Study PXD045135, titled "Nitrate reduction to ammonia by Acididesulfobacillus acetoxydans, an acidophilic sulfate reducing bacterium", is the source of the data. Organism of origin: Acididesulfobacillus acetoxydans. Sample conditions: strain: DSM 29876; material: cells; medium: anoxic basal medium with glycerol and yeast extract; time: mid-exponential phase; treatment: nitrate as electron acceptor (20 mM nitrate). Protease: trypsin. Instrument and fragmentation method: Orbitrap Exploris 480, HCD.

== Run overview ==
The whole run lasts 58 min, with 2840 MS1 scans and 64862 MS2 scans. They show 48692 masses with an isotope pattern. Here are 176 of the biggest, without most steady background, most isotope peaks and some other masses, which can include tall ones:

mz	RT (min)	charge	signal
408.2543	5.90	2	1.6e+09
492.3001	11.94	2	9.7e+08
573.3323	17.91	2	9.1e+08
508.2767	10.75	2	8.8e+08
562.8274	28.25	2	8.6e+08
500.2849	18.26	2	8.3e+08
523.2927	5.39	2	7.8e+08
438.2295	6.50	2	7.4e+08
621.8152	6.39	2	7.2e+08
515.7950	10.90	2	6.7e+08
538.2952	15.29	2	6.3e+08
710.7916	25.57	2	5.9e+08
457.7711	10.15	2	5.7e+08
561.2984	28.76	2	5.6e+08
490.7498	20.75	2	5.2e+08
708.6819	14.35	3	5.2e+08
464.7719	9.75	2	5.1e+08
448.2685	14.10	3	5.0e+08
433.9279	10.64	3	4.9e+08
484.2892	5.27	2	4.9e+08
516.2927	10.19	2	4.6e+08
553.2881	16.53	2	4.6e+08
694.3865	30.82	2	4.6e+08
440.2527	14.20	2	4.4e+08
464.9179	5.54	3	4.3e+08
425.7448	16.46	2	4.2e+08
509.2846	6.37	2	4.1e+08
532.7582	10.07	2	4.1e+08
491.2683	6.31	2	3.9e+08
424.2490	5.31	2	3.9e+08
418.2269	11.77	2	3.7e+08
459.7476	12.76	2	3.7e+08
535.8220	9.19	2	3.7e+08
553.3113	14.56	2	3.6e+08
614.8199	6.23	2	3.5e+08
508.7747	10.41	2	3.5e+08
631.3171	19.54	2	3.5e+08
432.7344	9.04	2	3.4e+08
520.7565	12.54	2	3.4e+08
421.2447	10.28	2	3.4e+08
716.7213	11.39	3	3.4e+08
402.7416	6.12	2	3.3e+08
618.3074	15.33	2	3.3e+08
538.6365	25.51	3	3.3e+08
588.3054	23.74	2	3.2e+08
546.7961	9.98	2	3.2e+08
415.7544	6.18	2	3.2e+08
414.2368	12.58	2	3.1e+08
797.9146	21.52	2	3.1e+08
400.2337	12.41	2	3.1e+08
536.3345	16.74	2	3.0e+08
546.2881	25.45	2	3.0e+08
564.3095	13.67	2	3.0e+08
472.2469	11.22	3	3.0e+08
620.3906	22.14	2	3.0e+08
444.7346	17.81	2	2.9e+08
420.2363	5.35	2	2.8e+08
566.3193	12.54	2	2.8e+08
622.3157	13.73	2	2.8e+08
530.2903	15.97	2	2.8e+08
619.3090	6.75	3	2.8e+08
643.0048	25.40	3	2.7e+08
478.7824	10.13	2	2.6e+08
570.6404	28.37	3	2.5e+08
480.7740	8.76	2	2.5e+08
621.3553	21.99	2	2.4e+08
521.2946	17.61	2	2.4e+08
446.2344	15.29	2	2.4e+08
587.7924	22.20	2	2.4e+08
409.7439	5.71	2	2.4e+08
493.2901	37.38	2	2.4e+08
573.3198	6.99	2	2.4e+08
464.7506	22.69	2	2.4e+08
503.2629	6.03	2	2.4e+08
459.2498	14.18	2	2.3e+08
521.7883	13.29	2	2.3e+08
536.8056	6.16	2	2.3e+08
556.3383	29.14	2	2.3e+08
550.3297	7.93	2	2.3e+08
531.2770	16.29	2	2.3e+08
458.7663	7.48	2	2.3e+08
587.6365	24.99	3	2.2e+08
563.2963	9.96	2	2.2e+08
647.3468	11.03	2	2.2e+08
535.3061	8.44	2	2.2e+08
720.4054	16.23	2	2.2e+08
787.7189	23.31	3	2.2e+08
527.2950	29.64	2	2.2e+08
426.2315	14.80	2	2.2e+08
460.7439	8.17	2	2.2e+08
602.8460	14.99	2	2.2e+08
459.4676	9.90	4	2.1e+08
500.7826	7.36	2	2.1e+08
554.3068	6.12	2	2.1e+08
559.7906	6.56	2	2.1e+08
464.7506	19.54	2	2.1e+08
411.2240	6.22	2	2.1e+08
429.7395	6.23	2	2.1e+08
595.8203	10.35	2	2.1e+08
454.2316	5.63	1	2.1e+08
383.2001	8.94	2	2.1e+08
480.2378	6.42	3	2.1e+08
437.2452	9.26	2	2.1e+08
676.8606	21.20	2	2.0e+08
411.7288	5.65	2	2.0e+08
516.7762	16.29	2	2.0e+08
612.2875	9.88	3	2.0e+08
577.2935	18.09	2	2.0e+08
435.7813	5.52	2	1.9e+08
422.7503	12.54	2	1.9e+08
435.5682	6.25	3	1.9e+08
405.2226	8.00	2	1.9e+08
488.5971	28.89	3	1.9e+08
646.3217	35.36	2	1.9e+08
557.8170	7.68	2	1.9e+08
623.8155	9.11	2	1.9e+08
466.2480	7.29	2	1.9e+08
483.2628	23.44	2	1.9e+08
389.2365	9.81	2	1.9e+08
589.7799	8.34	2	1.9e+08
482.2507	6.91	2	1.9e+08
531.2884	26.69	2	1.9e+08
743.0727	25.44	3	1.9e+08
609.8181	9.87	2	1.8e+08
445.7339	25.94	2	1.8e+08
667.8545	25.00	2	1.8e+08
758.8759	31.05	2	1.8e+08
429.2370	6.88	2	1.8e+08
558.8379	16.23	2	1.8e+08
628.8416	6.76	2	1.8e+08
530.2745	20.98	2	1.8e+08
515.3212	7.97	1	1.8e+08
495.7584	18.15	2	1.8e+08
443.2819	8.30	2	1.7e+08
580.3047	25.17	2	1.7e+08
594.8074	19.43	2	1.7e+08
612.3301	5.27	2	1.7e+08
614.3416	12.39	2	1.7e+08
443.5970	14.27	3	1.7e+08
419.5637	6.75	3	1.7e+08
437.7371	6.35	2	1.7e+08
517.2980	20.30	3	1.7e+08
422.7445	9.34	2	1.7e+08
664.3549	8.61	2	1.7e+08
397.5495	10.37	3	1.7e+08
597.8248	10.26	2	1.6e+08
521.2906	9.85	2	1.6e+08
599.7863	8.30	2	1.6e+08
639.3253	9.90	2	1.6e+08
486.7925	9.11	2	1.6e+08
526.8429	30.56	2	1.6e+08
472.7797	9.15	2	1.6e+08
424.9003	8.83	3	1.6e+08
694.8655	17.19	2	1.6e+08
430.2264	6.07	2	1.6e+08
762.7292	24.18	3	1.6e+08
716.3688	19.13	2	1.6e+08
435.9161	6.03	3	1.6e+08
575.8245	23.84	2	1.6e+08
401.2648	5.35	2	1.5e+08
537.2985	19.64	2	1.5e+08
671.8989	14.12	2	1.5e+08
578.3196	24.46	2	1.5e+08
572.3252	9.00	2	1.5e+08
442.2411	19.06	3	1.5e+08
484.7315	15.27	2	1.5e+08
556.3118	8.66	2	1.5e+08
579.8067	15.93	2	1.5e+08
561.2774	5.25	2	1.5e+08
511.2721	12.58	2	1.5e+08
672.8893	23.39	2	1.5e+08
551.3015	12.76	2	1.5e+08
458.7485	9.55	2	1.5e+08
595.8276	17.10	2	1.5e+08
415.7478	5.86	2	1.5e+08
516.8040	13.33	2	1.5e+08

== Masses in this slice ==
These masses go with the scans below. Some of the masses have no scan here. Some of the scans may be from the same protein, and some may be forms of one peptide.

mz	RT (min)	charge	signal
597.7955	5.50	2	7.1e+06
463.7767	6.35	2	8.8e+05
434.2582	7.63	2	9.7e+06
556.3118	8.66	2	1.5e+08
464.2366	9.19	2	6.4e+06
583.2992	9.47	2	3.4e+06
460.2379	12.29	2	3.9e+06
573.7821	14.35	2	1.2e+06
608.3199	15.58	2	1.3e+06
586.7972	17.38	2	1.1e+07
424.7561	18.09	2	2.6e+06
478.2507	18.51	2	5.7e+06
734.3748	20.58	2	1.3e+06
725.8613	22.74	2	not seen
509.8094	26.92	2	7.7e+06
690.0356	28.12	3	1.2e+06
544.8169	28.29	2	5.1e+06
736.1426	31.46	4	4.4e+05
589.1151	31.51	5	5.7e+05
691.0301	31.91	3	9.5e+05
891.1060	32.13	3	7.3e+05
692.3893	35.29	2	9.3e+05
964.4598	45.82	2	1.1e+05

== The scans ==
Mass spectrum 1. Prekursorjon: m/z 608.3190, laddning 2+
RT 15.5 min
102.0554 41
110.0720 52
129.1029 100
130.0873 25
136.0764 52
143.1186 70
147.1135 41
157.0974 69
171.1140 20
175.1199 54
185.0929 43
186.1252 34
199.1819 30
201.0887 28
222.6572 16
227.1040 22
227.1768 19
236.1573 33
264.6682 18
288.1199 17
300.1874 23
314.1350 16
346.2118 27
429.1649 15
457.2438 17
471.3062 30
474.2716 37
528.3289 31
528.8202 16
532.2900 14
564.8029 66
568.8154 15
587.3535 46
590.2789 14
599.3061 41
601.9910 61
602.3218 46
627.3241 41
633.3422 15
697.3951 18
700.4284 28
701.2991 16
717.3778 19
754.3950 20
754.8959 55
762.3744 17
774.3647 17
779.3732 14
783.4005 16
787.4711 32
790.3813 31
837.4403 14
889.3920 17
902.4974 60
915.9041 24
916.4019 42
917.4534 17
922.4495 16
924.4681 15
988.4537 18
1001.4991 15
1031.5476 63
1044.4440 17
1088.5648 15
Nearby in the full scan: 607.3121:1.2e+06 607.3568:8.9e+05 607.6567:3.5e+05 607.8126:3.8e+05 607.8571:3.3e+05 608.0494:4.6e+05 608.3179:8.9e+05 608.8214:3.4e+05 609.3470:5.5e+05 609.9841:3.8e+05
Matches: {"SPEDSLIQAQK": "99%"}
From: Cyclopropane-fatty-acyl-phospholipid synthase (DEACI_1474, A0A8S0VX35)
Assigned peaks: y1 147.1135 | y3 346.2118 | y4 474.2716 | y5 587.3535 | y6 700.4284 | y7 787.4711 | y8 902.4974 | y9 1031.5476 | y10 2+ 564.8029 | b2 185.0929 | b3 314.1350 | b4 429.1649 | y1-H2O 129.1029 | y1-NH3 130.0873 | y4-NH3 457.2438 | a2 157.0974 | parent-H2O 2+ 599.3061 | immonium E 102.0554

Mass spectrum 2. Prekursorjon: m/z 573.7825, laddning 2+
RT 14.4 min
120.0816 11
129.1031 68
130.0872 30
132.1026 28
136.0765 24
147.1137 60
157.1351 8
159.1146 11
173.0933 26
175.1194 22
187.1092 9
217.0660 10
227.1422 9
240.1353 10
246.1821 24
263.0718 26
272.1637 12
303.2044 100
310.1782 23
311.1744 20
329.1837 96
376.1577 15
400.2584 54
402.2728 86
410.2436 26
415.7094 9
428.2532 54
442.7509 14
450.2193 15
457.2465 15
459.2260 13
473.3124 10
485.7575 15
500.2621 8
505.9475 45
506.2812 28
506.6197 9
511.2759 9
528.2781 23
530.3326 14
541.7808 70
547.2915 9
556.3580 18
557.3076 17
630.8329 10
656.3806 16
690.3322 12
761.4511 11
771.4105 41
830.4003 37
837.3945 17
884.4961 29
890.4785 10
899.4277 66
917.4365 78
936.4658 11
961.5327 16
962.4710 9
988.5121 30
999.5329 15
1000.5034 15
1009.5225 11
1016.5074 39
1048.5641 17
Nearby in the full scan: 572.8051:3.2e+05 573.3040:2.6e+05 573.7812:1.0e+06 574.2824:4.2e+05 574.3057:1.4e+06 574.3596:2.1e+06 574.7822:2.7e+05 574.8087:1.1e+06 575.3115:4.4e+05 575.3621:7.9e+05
Matches: {"M[Oxidation]DIDKAFYK": "99%"}
From: Cyclopropane-fatty-acyl-phospholipid synthase (DEACI_1474, A0A8S0VX35)
Assigned peaks: y1 147.1137 | y2 310.1782 | y3 457.2465 | y4 528.2781 | y5 656.3806 | y6 771.4105 | y7 884.4961 | y7 2+ 442.7509 | y8 999.5329 | y8 2+ 500.2621 | b2 263.0718 | b3 376.1577 | b7 837.3945 | y1-H2O 129.1031 | y1-NH3 130.0872 | parent-CH4SO 2+ 541.7808 | internal IDKA 428.2532 | immonium F 120.0816 | immonium Y 136.0765

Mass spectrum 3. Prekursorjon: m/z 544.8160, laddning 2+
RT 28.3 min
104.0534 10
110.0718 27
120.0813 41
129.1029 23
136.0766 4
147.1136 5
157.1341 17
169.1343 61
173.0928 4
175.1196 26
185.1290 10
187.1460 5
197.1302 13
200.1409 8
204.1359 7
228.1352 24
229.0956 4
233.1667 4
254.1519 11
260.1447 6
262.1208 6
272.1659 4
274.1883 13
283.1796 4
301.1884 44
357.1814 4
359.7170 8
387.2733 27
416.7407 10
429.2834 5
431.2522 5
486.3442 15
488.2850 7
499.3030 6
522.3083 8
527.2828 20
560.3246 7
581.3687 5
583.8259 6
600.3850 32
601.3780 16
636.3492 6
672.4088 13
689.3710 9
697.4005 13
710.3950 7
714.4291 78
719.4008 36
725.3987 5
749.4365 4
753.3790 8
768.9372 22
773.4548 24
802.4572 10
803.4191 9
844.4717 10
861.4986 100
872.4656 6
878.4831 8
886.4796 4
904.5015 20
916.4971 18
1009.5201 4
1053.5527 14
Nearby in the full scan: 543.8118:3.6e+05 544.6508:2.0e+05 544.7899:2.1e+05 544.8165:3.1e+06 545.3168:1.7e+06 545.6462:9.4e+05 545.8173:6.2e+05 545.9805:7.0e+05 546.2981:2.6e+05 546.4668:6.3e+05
Matches: {"GGIFNNVLVR": "99%"}
From: Phosphate propanoyltransferase (DEACI_2860, A0A8S0XYH7)
Assigned peaks: y1 175.1196 | y2 274.1883 | y3 387.2733 | y4 486.3442 | y5 600.3850 | y6 714.4291 | y7 861.4986 | y7 2+ 431.2522 | b3 228.1352 | y6-NH3 697.4005 | y7-NH3 844.4717 | a3 200.1409 | immonium F 120.0813
Apparently also in the isolation window: ALMTALEIAR (2+), giving b2 185.1290 | y4 488.2850 | y6 672.4088 | y7 773.4548 | y8 904.5015

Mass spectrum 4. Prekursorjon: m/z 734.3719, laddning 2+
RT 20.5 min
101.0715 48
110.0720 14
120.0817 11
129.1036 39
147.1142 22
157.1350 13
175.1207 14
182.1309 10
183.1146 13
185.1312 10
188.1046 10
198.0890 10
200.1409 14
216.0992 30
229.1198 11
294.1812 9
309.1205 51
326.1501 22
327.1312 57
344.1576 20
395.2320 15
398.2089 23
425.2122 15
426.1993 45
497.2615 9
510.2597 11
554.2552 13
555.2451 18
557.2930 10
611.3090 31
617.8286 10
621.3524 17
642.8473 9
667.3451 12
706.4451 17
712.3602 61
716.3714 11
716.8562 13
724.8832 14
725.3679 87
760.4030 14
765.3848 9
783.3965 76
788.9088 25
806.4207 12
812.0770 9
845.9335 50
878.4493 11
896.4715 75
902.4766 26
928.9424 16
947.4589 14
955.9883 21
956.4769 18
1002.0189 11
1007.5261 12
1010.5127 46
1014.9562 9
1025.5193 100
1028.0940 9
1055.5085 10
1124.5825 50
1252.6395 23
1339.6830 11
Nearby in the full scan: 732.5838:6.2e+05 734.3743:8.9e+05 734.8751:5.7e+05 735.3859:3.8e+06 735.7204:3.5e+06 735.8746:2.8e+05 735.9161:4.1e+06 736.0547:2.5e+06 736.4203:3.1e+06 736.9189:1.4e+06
Matches: {"QSQVELATTDTFK": "99%"}
From: Phosphate propanoyltransferase (DEACI_2860, A0A8S0XYH7)
Assigned peaks: y1 147.1142 | y2 294.1812 | y3 395.2320 | y4 510.2597 | y5 611.3090 | y6 712.3602 | y7 783.3965 | y8 896.4715 | y9 1025.5193 | y10 1124.5825 | y11 1252.6395 | y12 1339.6830 | b2 216.0992 | b3 344.1576 | y1-H2O 129.1036 | y7-H2O 765.3848 | y9-H2O 1007.5261 | y11-H2O 2+ 617.8286 | b2-H2O 198.0890 | b3-H2O 326.1501 | b3-NH3 327.1312 | b4-H2O 425.2122 | b4-NH3 426.1993 | b5-H2O 554.2552 | b5-NH3 555.2451 | b6-H2O 667.3451 | b10-H2O 1055.5085 | a1 101.0715 | a2 188.1046 | parent-H2O 2+ 725.3679 | internal LA-CO 157.1350 | internal LA 185.1312 | internal VE 229.1198 | immonium F 120.0817

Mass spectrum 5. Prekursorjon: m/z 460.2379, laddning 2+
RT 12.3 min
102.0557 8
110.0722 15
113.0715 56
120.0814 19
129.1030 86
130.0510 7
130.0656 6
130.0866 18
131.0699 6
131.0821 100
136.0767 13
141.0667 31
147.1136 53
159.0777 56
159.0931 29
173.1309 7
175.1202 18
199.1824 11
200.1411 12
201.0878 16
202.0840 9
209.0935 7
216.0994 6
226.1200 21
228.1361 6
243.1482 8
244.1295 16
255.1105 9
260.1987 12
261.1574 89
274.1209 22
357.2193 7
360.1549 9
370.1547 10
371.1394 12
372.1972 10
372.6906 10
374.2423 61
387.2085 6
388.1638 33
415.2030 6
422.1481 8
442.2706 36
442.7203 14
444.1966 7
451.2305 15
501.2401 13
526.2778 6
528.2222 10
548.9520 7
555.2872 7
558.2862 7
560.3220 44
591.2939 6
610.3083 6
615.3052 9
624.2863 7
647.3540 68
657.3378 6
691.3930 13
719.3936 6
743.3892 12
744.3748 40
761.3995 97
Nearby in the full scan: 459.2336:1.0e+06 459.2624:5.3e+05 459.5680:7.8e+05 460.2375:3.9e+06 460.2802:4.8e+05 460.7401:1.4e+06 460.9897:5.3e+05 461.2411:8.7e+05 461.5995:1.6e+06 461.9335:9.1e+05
Matches: {"GTNSWINK": "99%"}
From: Cyclopropane-fatty-acyl-phospholipid synthase (DEACI_1474, A0A8S0VX35)
Assigned peaks: y1 147.1136 | y2 261.1574 | y3 374.2423 | y4 560.3220 | y5 647.3540 | y6 761.3995 | b2 159.0777 | b4 360.1549 | y1-H2O 129.1030 | y1-NH3 130.0866 | y2-H2O 243.1482 | y2-NH3 244.1295 | y3-NH3 357.2193 | y6-H2O 743.3892 | y6-NH3 744.3748 | y6-H2O 2+ 372.1972 | y6-NH3 2+ 372.6906 | b2-H2O 141.0667 | b3-H2O 255.1105 | b5-H2O 528.2222 | a2 131.0821 | parent-H2O 2+ 451.2305 | internal IN-CO 200.1411 | internal NS 202.0840 | internal TN 216.0994 | internal IN 228.1361 | internal SW 274.1209 | internal NSW-H2O 370.1547 | internal SWI 387.2085 | internal NSW 388.1638 | immonium W 159.0931

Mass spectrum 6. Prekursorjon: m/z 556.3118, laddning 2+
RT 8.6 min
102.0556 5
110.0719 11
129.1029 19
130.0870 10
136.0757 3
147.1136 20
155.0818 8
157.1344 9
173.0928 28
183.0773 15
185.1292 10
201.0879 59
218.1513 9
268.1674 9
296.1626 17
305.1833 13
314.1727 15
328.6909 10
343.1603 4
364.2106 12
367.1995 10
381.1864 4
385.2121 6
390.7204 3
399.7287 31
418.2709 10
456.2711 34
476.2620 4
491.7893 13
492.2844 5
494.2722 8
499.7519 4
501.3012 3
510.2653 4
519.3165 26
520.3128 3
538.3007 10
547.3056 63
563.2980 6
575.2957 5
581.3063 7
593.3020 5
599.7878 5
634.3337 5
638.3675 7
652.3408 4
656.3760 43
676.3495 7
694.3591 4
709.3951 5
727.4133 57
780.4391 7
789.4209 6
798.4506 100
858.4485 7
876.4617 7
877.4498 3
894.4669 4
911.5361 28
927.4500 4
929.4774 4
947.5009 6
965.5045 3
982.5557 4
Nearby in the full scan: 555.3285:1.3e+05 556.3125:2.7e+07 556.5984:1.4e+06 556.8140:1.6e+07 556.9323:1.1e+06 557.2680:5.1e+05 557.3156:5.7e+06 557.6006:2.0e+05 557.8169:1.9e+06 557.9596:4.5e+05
Matches: {"EAIAAHTLSAK": "99%"}
From: Ferritin-related protein (DEACI_2869, A0A8S0XC94)
Assigned peaks: y1 147.1136 | y2 218.1513 | y3 305.1833 | y4 418.2709 | y5 519.3165 | y6 656.3760 | y6 2+ 328.6909 | y7 727.4133 | y7 2+ 364.2106 | y8 798.4506 | y8 2+ 399.7287 | y9 911.5361 | y9 2+ 456.2711 | y10 2+ 491.7893 | b2 201.0879 | b3 314.1727 | b4 385.2121 | b6 593.3020 | b7 694.3591 | b9 894.4669 | b10 965.5045 | y1-H2O 129.1029 | y1-NH3 130.0870 | y5-H2O 501.3012 | y6-H2O 638.3675 | y8-H2O 780.4391 | y8-H2O 2+ 390.7204 | b2-H2O 183.0773 | b3-H2O 296.1626 | b4-H2O 367.1995 | b6-H2O 575.2957 | b7-H2O 676.3495 | b9-H2O 876.4617 | b10-H2O 947.5009 | a1 102.0556 | a2 173.0928 | parent-H2O 2+ 547.3056 | internal AI-CO 157.1344 | internal AI 185.1292 | immonium H 110.0719

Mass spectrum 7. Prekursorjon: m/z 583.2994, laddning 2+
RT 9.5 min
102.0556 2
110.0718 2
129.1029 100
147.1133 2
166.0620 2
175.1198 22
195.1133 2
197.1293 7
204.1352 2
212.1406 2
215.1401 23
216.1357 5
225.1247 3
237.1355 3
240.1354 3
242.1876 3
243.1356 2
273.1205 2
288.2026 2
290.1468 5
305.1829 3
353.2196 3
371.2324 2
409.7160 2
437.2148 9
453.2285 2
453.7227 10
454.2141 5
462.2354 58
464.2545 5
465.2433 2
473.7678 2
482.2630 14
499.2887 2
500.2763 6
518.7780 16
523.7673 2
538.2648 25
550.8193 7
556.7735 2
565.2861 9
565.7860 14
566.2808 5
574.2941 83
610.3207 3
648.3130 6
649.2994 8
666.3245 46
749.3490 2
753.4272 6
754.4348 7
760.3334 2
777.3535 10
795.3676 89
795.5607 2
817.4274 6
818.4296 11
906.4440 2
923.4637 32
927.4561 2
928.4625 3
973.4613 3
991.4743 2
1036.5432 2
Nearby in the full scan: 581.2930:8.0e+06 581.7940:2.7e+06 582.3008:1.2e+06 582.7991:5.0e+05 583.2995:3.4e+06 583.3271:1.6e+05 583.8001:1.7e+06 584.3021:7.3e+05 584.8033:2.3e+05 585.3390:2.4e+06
Matches: {"ELKEQTFDR": "99%"}
From: Cyclopropane-fatty-acyl-phospholipid synthase (DEACI_1474, A0A8S0VX35)
Assigned peaks: y1 175.1198 | y2 290.1468 | y3 437.2148 | y4 538.2648 | y5 666.3245 | y6 795.3676 | y7 923.4637 | y7 2+ 462.2354 | y8 1036.5432 | y8 2+ 518.7780 | b2 243.1356 | b3 371.2324 | b4 500.2763 | b8 991.4743 | y2-NH3 273.1205 | y5-H2O 648.3130 | y5-NH3 649.2994 | y6-H2O 777.3535 | y7-NH3 906.4440 | y7-H2O 2+ 453.2285 | y7-NH3 2+ 453.7227 | b2-H2O 225.1247 | b3-H2O 353.2196 | b4-H2O 482.2630 | b5-H2O 610.3207 | b8-H2O 973.4613 | a1 102.0556 | a2 215.1401 | parent-H2O 2+ 574.2941 | internal LK 242.1876 | internal LKEQ 499.2887

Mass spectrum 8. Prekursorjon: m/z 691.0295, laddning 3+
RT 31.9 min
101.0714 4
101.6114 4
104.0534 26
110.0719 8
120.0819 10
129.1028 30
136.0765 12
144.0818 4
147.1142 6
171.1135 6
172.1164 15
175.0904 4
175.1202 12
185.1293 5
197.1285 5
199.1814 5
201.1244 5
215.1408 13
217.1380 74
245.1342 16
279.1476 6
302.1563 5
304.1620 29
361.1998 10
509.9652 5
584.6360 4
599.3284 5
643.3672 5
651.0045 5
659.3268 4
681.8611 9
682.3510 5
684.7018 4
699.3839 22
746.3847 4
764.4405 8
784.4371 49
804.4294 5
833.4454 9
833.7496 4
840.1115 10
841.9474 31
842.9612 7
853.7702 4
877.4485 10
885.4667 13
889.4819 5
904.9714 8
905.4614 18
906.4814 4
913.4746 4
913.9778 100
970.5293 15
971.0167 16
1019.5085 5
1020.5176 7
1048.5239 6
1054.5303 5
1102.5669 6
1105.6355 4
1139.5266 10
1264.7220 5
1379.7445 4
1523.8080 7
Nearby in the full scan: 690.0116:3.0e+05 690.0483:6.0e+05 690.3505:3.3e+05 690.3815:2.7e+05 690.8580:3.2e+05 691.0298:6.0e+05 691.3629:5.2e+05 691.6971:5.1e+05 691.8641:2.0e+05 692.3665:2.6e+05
Matches: {"MLGSN[Deamidated]GISLLHTITGRDER": "99%"}
From: Cyclopropane-fatty-acyl-phospholipid synthase (DEACI_1474, A0A8S0VX35)
Assigned peaks: y1 175.1202 | y2 304.1620 | y10 2+ 599.3284 | y12 2+ 699.3839 | y14 2+ 784.4371 | y15 2+ 841.9474 | y16 2+ 885.4667 | y17 2+ 913.9778 | y18 2+ 970.5293 | b2 245.1342 | b3 302.1563 | y4-H2O 2+ 279.1476 | y12-H2O 1379.7445 | y15-NH3 2+ 833.4454 | y17-H2O 2+ 904.9714 | y17-NH3 2+ 905.4614 | a2 217.1380 | internal LG 171.1135 | internal TI-H2O 197.1285 | internal IS 201.1244 | internal TI 215.1408 | immonium M 104.0534 | immonium H 110.0719

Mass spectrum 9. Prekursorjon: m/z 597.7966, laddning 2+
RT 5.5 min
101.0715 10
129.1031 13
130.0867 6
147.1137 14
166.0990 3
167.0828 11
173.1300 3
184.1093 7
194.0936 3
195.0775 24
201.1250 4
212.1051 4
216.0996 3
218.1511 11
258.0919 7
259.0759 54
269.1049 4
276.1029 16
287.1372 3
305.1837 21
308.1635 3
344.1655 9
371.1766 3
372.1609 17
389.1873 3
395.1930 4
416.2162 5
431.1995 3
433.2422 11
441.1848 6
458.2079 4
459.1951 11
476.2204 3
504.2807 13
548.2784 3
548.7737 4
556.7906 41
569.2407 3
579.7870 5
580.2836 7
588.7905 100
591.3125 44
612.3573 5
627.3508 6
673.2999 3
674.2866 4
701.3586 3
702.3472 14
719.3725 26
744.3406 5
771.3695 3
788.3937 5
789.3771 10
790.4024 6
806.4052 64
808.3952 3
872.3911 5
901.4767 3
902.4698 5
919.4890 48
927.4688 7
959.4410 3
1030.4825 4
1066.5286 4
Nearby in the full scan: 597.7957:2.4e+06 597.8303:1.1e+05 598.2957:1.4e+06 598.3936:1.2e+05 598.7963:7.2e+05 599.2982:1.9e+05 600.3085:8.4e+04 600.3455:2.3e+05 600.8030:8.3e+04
Matches: {"QM[Oxidation]LSQSAQSAK": "99%"}
From: Ferritin-related protein (DEACI_2869, A0A8S0XC94)
Assigned peaks: y1 147.1137 | y2 218.1511 | y3 305.1837 | y4 433.2422 | y5 504.2807 | y6 591.3125 | y7 719.3725 | y8 806.4052 | y9 919.4890 | y10 1066.5286 | b2 276.1029 | b3 389.1873 | b4 476.2204 | y1-H2O 129.1031 | y1-NH3 130.0867 | y2-NH3 201.1250 | y4-NH3 416.2162 | y7-H2O 701.3586 | y7-NH3 702.3472 | y8-H2O 788.3937 | y8-NH3 789.3771 | y8-NH3 2+ 395.1930 | y9-H2O 901.4767 | y9-NH3 902.4698 | b2-CH4SO 212.1051 | b2-H2O 258.0919 | b2-NH3 259.0759 | b3-H2O 371.1766 | b3-NH3 372.1609 | b4-H2O 458.2079 | b4-NH3 459.1951 | b6-H2O 673.2999 | b6-NH3 674.2866 | b7-H2O 744.3406 | b8-H2O 872.3911 | a1 101.0715 | parent-H2O 2+ 588.7905 | internal SQ 216.0996 | internal QSA 287.1372

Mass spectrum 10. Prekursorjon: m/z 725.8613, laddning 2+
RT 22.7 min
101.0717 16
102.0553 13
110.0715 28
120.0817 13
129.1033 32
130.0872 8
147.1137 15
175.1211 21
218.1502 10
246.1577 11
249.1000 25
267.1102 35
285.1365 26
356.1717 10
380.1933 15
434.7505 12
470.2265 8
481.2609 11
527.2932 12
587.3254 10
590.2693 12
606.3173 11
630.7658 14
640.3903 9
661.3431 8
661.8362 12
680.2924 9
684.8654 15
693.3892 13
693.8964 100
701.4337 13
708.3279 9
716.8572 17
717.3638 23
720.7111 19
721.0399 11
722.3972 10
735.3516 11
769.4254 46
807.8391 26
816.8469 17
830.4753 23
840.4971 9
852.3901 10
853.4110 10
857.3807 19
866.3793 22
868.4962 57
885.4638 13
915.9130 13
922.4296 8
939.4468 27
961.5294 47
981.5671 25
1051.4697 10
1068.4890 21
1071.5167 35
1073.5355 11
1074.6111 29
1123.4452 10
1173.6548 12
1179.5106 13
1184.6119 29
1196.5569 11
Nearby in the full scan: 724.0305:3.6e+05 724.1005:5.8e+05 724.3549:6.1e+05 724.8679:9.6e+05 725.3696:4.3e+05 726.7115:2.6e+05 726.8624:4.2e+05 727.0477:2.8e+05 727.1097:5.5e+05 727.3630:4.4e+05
Matches: {"EHLGEYFATVER": "90%"}
From: Cyclopropane-fatty-acyl-phospholipid synthase (DEACI_1474, A0A8S0VX35)
Assigned peaks: y1 175.1211 | y6 722.3972 | y7 885.4638 | y9 1071.5167 | y10 1184.6119 | y11 2+ 661.3431 | b2 267.1102 | b3 380.1933 | b2-H2O 249.1000 | a1 102.0553 | parent-H2O 2+ 716.8572 | immonium H 110.0715 | immonium F 120.0817 | parent-H2O 2+ iso1 717.3638
Apparently also in the isolation window: LREQLEVLQEGFEHNHAK (3+), giving y1 147.1137 | y5 606.3173 | b5 640.3903 | b6 769.4254 | b7 868.4962 | y10 1196.5569

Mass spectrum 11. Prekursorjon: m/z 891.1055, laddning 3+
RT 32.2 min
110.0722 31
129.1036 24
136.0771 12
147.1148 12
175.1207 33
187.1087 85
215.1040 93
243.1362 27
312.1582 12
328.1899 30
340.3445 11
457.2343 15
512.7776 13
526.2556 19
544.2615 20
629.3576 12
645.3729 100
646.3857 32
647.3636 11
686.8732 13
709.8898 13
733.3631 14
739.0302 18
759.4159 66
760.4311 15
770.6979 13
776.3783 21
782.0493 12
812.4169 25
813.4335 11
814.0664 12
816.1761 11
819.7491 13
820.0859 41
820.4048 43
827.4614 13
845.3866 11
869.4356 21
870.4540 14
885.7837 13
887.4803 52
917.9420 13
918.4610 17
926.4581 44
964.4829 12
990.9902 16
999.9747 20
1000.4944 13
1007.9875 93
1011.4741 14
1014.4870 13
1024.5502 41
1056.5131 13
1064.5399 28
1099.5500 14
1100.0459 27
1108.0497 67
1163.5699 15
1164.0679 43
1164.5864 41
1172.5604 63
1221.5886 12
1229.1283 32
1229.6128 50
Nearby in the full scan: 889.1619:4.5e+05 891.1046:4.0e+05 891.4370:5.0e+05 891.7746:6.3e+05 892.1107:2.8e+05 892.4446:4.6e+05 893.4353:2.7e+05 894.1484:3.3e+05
Matches: {"DVIESLYNNHDSFLHQNPPYLR": "99%"}
From: Cyclopropane-fatty-acyl-phospholipid synthase (DEACI_1474, A0A8S0VX35)
Assigned peaks: y1 175.1207 | y5 645.3729 | y6 759.4159 | y7 887.4803 | y8 1024.5502 | y8 2+ 512.7776 | y13 2+ 812.4169 | y14 2+ 869.4356 | y15 2+ 926.4581 | y16 2+ 1007.9875 | y17 2+ 1064.5399 | y18 2+ 1108.0497 | y19 2+ 1172.5604 | y19 3+ 782.0493 | y20 2+ 1229.1283 | y20 3+ 819.7491 | b2 215.1040 | b3 328.1899 | b4 457.2343 | b5 544.2615 | b7 820.4048 | y7-NH3 870.4540 | y15-NH3 2+ 917.9420 | y18-NH3 2+ 1099.5500 | y19-H2O 2+ 1163.5699 | y19-NH3 2+ 1164.0679 | b5-H2O 526.2556 | a2 187.1087 | internal IE 243.1362 | immonium H 110.0722 | immonium Y 136.0771 | y18-NH3 2+ iso1 1100.0459

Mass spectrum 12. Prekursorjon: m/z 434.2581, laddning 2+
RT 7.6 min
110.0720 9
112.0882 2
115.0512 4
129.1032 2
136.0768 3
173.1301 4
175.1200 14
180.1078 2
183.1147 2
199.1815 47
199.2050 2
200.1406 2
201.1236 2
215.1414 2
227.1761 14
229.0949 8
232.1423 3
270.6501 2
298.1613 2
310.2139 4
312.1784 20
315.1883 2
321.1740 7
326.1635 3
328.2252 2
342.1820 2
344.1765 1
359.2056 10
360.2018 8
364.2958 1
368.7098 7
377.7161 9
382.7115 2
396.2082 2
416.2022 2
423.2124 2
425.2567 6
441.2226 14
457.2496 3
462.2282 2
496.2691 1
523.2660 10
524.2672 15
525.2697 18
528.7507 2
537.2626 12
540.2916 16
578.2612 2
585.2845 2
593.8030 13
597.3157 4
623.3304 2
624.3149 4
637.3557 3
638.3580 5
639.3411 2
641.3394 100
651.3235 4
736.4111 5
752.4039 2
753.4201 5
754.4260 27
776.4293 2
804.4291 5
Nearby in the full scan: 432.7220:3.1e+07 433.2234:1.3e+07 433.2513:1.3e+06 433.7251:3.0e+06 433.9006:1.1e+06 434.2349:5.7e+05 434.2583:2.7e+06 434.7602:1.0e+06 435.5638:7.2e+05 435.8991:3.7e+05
Matches: {"ILTVEHR": "99%"}
From: Phosphoribosylglycinamide formyltransferase (purN, A0A8S0WFE9)
Assigned peaks: y1 175.1200 | y2 312.1784 | y3 441.2226 | y4 540.2916 | y4 2+ 270.6501 | y5 641.3394 | y5 2+ 321.1740 | y6 754.4260 | y6 2+ 377.7161 | b2 227.1761 | b3 328.2252 | y3-H2O 423.2124 | y4-NH3 523.2660 | y5-H2O 623.3304 | y5-NH3 624.3149 | y6-H2O 736.4111 | y6-H2O 2+ 368.7098 | b3-H2O 310.2139 | a2 199.1815 | parent-H2O 2+ 425.2567 | internal TV-CO 173.1301 | internal TV-H2O 183.1147 | internal TV 201.1236 | internal LT 215.1414 | immonium H 110.0720 | immonium R-NH3 112.0882

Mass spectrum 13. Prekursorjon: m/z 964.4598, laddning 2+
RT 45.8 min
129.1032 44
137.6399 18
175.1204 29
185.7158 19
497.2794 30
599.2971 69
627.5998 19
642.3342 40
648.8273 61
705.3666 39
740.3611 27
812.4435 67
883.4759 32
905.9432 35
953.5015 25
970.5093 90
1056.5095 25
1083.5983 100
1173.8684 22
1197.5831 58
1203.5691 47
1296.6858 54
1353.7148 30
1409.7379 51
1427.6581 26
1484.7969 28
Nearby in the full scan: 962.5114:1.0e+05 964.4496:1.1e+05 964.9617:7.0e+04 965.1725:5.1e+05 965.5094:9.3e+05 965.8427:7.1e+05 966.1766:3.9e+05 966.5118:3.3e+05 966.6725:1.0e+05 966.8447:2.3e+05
Matches: no reliable match
Several fragments fit a peptide of similar m/z: RAGITPEEVDEVIMGNVLSAGLGQNPAR (3+), giving y1 175.1204 | y6 642.3342 | y9 883.4759 | b9 953.5015 | y10 970.5093 | y14 1353.7148

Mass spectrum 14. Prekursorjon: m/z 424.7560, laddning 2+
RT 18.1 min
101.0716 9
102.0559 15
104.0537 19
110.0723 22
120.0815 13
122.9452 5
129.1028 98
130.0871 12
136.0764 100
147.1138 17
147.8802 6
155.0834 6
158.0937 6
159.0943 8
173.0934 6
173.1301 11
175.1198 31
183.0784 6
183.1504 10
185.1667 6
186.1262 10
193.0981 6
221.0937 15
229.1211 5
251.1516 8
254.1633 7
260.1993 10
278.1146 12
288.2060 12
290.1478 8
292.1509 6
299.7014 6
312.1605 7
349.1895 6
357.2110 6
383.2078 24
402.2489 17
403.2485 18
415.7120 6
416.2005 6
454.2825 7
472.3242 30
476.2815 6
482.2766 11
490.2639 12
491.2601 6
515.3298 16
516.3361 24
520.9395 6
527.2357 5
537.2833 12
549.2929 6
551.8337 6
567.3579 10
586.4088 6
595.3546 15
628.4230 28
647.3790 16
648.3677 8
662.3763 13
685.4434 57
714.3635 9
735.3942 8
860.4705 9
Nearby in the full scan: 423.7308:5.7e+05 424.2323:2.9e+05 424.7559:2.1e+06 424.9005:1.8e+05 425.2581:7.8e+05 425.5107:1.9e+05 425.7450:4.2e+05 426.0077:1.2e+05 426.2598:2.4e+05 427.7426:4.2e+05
Matches: {"YGGVLLAR": "99%"}
From: VWA containing CoxE protein (DEACI_0221, A0A8S0W9V6)
Assigned peaks: y1 175.1198 | y4 472.3242 | y6 628.4230 | y7 685.4434 | b2 221.0937 | b3 278.1146 | b5 490.2639 | y1-NH3 158.0937 | a2 193.0981 | immonium Y 136.0764

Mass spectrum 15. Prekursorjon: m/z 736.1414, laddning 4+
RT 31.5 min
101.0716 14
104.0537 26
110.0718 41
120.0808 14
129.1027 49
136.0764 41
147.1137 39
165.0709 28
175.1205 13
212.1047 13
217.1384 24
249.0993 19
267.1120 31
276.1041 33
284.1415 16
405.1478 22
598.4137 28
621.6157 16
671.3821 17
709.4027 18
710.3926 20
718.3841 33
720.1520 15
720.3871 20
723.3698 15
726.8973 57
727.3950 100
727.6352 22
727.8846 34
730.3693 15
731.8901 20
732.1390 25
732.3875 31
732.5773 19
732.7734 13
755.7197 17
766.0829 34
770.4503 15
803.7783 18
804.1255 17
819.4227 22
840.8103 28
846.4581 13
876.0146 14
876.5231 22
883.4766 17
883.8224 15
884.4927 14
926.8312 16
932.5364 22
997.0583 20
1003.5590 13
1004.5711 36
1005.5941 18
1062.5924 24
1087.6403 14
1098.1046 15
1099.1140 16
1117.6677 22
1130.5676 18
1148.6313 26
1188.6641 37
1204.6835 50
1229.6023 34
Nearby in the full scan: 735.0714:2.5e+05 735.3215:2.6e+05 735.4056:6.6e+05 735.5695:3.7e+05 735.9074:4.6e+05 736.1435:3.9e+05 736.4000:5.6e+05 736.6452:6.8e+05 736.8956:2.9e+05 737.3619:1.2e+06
Matches: {"M[Oxidation]QEQITAMELQNLREAIAAHTLSAKK": "90%"}
From: Ferritin-related protein (DEACI_2869, A0A8S0XC94)
Assigned peaks: y1 147.1137 | y4 2+ 217.1384 | y16 2+ 876.0146 | y17 2+ 932.5364 | y18 2+ 997.0583 | y19 2+ 1062.5924 | y20 2+ 1098.1046 | y21 2+ 1148.6313 | y21 3+ 766.0829 | y22 3+ 803.7783 | y23 3+ 846.4581 | b2 276.1041 | b3 405.1478 | y1-H2O 129.1027 | b2-CH4SO 212.1047 | parent-NH3 4+ 731.8901 | immonium Q 101.0716 | immonium M 104.0537 | immonium H 110.0718 | parent-NH3 4+ iso1 732.1390 | parent-NH3 4+ iso2 732.3875 | y16 2+ iso1 876.5231

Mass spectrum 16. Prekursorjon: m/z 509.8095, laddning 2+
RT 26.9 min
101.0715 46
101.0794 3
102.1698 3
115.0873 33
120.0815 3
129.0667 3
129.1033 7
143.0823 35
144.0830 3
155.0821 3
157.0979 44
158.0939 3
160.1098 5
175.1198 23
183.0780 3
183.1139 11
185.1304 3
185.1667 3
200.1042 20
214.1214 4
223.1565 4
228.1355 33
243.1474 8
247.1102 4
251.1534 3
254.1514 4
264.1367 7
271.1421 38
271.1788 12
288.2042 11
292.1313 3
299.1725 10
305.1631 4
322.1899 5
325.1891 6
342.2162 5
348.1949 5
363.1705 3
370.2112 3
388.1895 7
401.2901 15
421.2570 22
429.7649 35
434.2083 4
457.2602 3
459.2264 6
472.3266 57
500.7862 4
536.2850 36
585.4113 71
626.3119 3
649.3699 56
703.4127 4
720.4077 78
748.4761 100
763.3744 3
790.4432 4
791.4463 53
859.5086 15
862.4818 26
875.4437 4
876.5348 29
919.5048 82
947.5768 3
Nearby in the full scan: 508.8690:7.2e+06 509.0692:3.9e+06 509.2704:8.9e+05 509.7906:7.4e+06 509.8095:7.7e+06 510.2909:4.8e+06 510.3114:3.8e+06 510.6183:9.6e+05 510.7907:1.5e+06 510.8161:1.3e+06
Matches: {"AAQYLALIR": "99%"}
From: VWA containing CoxE protein (DEACI_0221, A0A8S0W9V6)
Assigned peaks: y1 175.1198 | y2 288.2042 | y3 401.2901 | y4 472.3266 | y5 585.4113 | y6 748.4761 | y7 876.5348 | y8 947.5768 | b2 143.0823 | b3 271.1421 | b4 434.2083 | y1-NH3 158.0939 | y2-NH3 271.1788 | y7-NH3 859.5086 | a2 115.0873 | a3 243.1474 | internal LA 185.1304 | internal AQ 200.1042 | internal QY-CO 264.1367 | internal QY 292.1313 | internal YLA 348.1949 | internal AQY 363.1705 | immonium Q 101.0715
Apparently also in the isolation window: VGAAALDVFR (2+), giving b2 157.0979 | b3 228.1355 | b4 299.1725 | y2 322.1899 | b5 370.2112 | y3 421.2570 | y4 536.2850 | y5 649.3699 | y6 720.4077 | y7 791.4463 | y8 862.4818 | y9 919.5048

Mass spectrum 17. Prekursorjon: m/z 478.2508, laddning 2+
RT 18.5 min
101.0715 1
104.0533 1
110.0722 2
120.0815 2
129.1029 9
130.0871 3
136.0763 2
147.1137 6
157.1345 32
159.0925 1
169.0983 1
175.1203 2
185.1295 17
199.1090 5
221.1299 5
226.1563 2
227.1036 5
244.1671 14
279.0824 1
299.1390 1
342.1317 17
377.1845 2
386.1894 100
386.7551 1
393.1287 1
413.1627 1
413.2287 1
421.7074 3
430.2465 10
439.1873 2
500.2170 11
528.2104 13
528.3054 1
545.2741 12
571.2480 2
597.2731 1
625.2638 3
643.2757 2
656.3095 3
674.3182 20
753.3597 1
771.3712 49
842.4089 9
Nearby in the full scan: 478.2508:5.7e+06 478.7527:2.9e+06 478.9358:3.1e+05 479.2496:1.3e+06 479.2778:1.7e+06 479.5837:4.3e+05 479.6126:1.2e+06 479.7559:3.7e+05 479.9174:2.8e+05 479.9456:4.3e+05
Matches: {"IAPEDWPK": "99%"}
From: VWA containing CoxE protein (DEACI_0221, A0A8S0W9V6)
Assigned peaks: y1 147.1137 | y2 244.1671 | y3 430.2465 | y4 545.2741 | y5 674.3182 | y6 771.3712 | y6 2+ 386.1894 | y7 842.4089 | y7 2+ 421.7074 | b2 185.1295 | y1-H2O 129.1029 | y1-NH3 130.0871 | y2-H2O 226.1563 | y5-H2O 656.3095 | y6-H2O 753.3597 | y6-H2O 2+ 377.1845 | a2 157.1345 | internal AP 169.0983 | internal PE-CO 199.1090 | internal PE 227.1036 | internal PED 342.1317 | internal PEDW 528.2104 | internal PEDWP 625.2638 | immonium W 159.0925

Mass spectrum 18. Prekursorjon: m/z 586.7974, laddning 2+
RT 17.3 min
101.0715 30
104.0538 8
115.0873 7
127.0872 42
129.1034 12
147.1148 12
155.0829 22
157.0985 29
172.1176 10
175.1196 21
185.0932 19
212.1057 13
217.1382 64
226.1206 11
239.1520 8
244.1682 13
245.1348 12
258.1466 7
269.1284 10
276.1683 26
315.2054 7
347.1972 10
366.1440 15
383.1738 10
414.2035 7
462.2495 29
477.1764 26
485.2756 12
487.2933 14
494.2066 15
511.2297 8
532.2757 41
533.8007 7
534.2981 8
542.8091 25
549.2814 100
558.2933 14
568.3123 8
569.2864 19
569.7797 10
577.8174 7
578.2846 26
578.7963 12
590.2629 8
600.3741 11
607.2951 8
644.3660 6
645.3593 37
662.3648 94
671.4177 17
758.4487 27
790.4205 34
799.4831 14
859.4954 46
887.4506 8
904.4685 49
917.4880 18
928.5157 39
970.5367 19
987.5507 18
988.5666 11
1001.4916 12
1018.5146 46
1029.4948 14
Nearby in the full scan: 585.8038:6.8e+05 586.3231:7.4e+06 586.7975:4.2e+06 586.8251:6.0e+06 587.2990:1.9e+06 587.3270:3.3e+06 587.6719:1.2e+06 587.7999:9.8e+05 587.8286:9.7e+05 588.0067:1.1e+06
Matches: {"GPNNQLSWTR": "99%"}
From: Cyclopropane-fatty-acyl-phospholipid synthase (DEACI_1474, A0A8S0VX35)
Assigned peaks: y1 175.1196 | y2 276.1683 | y3 462.2495 | y4 549.2814 | y5 662.3648 | y6 790.4205 | y7 904.4685 | y8 1018.5146 | y9 2+ 558.2933 | b2 155.0829 | b3 269.1284 | b4 383.1738 | b5 511.2297 | y7-NH3 887.4506 | y8-NH3 1001.4916 | b4-NH3 366.1440 | b5-NH3 494.2066 | b6-NH3 607.2951 | a2 127.0872 | parent-NH3 2+ 578.2846 | internal PN 212.1057 | immonium Q 101.0715
Apparently also in the isolation window: SPQTLLGQAEK (2+), giving y1 147.1148 | b2 185.0932 | y3 347.1972 | b4 414.2035 | y5 532.2757 | y6 645.3593 | y7 758.4487 | y8 859.4954 | y9 987.5507

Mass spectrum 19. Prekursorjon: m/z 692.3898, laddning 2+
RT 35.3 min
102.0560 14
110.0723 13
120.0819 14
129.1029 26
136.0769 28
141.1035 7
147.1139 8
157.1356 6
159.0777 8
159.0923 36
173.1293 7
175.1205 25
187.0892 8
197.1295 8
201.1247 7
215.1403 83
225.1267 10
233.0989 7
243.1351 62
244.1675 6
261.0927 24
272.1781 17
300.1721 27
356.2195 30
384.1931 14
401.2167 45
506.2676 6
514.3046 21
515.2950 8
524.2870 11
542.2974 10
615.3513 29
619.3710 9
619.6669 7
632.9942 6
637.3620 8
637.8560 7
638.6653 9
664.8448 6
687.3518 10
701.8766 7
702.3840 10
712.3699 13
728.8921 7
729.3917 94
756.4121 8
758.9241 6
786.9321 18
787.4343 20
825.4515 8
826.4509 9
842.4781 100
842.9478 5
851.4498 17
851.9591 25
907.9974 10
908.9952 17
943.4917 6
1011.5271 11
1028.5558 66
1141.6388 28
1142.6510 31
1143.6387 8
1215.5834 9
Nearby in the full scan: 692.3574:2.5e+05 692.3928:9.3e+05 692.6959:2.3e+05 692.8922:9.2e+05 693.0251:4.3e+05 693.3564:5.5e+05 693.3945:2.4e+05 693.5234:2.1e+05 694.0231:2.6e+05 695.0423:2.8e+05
Matches: {"EILWLNTLPER": "99%"}
From: VWA containing CoxE protein (DEACI_0221, A0A8S0W9V6)
Assigned peaks: y1 175.1205 | y3 401.2167 | y4 514.3046 | y5 615.3513 | y6 729.3917 | y7 842.4781 | y8 1028.5558 | y9 1141.6388 | b2 243.1351 | b3 356.2195 | b4 542.2974 | y3-NH3 384.1931 | y6-NH3 712.3699 | y7-NH3 825.4515 | y8-NH3 1011.5271 | y8-NH3 2+ 506.2676 | b2-H2O 225.1267 | b4-H2O 524.2870 | a1 102.0560 | a2 215.1403 | internal LW-CO 272.1781 | internal LW 300.1721 | immonium W 159.0923 | y9 iso1 1142.6510

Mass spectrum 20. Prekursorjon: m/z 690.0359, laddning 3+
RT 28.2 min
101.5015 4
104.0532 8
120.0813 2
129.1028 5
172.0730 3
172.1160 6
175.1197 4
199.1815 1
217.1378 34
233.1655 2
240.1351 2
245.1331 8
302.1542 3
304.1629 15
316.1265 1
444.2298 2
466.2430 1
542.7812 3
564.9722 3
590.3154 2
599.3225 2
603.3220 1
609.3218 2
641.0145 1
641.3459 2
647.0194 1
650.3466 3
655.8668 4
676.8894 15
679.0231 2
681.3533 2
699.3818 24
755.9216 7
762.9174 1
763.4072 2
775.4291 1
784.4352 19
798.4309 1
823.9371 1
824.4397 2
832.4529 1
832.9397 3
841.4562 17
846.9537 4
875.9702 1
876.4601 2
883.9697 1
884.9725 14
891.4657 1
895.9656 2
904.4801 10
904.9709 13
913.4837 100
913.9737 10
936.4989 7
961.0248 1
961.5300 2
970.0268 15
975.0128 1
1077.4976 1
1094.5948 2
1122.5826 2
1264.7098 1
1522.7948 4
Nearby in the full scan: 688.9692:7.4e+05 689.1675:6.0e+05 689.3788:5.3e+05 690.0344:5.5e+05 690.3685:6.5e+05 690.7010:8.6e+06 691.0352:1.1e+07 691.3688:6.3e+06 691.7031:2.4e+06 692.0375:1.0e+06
Matches: no reliable match

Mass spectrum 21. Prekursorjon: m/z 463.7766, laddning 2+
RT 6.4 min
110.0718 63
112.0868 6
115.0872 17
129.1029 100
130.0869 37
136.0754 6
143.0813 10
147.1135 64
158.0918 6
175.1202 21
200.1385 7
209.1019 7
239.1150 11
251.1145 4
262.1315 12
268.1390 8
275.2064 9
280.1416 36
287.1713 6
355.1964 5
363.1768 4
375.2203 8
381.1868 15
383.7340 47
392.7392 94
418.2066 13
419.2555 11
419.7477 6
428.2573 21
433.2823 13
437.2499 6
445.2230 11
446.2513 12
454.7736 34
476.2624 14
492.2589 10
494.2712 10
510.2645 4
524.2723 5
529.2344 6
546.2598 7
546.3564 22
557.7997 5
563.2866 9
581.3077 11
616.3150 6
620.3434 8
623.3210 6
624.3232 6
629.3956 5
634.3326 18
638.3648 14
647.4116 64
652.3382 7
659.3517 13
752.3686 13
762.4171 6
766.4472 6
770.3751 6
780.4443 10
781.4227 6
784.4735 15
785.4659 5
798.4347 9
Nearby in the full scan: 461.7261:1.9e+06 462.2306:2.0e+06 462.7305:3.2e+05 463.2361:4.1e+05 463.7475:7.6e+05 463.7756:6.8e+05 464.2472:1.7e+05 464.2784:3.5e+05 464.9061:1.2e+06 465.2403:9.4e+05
Matches: {"AAHTLSAKK": "99%"}
From: Ferritin-related protein (DEACI_2869, A0A8S0XC94)
Assigned peaks: y1 147.1135 | y2 275.2064 | y4 433.2823 | y5 546.3564 | y6 647.4116 | y7 784.4735 | y7 2+ 392.7392 | y8 2+ 428.2573 | b2 143.0813 | b3 280.1416 | b4 381.1868 | b5 494.2712 | b6 581.3077 | b7 652.3382 | b8 780.4443 | y1-H2O 129.1029 | y1-NH3 130.0869 | y6-H2O 629.3956 | y7-H2O 766.4472 | y7-H2O 2+ 383.7340 | y8-H2O 2+ 419.2555 | y8-NH3 2+ 419.7477 | b3-H2O 262.1315 | b4-H2O 363.1768 | b5-H2O 476.2624 | b6-H2O 563.2866 | b7-H2O 634.3326 | b8-H2O 762.4171 | a2 115.0872 | parent-H2O 2+ 454.7736 | internal AK 200.1385 | internal HT 239.1150 | internal SAK 287.1713 | immonium H 110.0718

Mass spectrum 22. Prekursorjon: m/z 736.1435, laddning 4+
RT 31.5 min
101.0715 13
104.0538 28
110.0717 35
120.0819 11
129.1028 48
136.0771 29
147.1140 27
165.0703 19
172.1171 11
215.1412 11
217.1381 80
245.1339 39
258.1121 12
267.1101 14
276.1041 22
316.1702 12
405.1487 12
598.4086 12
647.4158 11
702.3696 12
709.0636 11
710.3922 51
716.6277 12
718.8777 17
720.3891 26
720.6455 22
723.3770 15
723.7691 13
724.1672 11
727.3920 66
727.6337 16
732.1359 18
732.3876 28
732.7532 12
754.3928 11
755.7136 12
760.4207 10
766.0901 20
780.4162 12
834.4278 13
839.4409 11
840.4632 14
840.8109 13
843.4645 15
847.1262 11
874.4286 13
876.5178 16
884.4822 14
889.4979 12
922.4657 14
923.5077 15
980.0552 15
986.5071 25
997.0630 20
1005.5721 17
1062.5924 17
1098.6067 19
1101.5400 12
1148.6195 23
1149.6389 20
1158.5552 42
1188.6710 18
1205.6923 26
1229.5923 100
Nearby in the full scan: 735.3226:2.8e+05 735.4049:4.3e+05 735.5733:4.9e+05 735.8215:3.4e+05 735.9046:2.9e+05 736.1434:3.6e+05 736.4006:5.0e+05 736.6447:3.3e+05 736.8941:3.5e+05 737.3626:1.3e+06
Same precursor as scan 15 and at about the same time. Shared peaks include scan 15's b2, b3, y1, y4 2+, y18 2+, y19 2+, y21 2+ and y21 3+.
Matches: {"M[Oxidation]QEQITAMELQNLREAIAAHTLSAKK": "90%"}
From: Ferritin-related protein (DEACI_2869, A0A8S0XC94)
Assigned peaks: y1 147.1140 | y4 2+ 217.1381 | y6 647.4158 | y18 2+ 997.0630 | y19 2+ 1062.5924 | y21 2+ 1148.6195 | y21 3+ 766.0901 | y24 3+ 889.4979 | b2 276.1041 | b3 405.1487 | y1-H2O 129.1028 | immonium Q 101.0715 | immonium M 104.0538 | immonium H 110.0717

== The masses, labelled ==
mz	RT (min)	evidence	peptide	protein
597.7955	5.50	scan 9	QM[Oxidation]LSQSAQSAK	Ferritin-related protein (A0A8S0XC94)
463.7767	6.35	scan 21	AAHTLSAKK	Ferritin-related protein (A0A8S0XC94)
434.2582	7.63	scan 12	ILTVEHR	purN
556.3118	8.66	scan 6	EAIAAHTLSAK	Ferritin-related protein (A0A8S0XC94)
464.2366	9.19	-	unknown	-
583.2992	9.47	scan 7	ELKEQTFDR	Cyclopropane-fatty-acyl-phospholipid synthase (A0A8S0VX35)
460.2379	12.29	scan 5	GTNSWINK	Cyclopropane-fatty-acyl-phospholipid synthase (A0A8S0VX35)
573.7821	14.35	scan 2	M[Oxidation]DIDKAFYK	Cyclopropane-fatty-acyl-phospholipid synthase (A0A8S0VX35)
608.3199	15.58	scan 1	SPEDSLIQAQK	Cyclopropane-fatty-acyl-phospholipid synthase (A0A8S0VX35)
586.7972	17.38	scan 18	GPNNQLSWTR	Cyclopropane-fatty-acyl-phospholipid synthase (A0A8S0VX35)
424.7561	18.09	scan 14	YGGVLLAR	VWA containing CoxE protein (A0A8S0W9V6)
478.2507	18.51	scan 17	IAPEDWPK	VWA containing CoxE protein (A0A8S0W9V6)
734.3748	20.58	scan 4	QSQVELATTDTFK	Phosphate propanoyltransferase (A0A8S0XYH7)
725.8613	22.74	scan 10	EHLGEYFATVER	Cyclopropane-fatty-acyl-phospholipid synthase (A0A8S0VX35)
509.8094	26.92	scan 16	AAQYLALIR	VWA containing CoxE protein (A0A8S0W9V6)
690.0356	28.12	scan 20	unknown	-
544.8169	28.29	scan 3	GGIFNNVLVR	Phosphate propanoyltransferase (A0A8S0XYH7)
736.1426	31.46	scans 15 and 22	M[Oxidation]QEQITAMELQNLREAIAAHTLSAKK	Ferritin-related protein (A0A8S0XC94)
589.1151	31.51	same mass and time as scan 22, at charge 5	M[Oxidation]QEQITAMELQNLREAIAAHTLSAKK	Ferritin-related protein (A0A8S0XC94)
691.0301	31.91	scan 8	MLGSN[Deamidated]GISLLHTITGRDER	Cyclopropane-fatty-acyl-phospholipid synthase (A0A8S0VX35)
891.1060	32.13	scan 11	DVIESLYNNHDSFLHQNPPYLR	Cyclopropane-fatty-acyl-phospholipid synthase (A0A8S0VX35)
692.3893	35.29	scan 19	EILWLNTLPER	VWA containing CoxE protein (A0A8S0W9V6)
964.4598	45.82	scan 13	unknown	-

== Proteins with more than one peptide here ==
- Scans 1, 2, 5, 7, 8, 10, 11 and 18: 8 peptides of Cyclopropane-fatty-acyl-phospholipid synthase (DEACI_1474, A0A8S0VX35). These scans cover residues 1-9, 77-98, 142-152, 227-235, 248-286 and 377-386 of its 391 residues.
- Scans 3 and 4: 2 peptides of Phosphate propanoyltransferase (DEACI_2860, A0A8S0XYH7). These scans cover residues 71-83 and 151-160 of its 199 residues.
- Scans 6, 9, 15, 21 and 22: 4 peptides of Ferritin-related protein (DEACI_2869, A0A8S0XC94). These scans cover residues 1-26 and 41-51 of its 62 residues.
- Scans 14, 16, 17 and 19: 4 peptides of VWA containing CoxE protein (DEACI_0221, A0A8S0W9V6). These scans cover residues 211-218, 259-266, 387-395 and 400-410 of its 445 residues.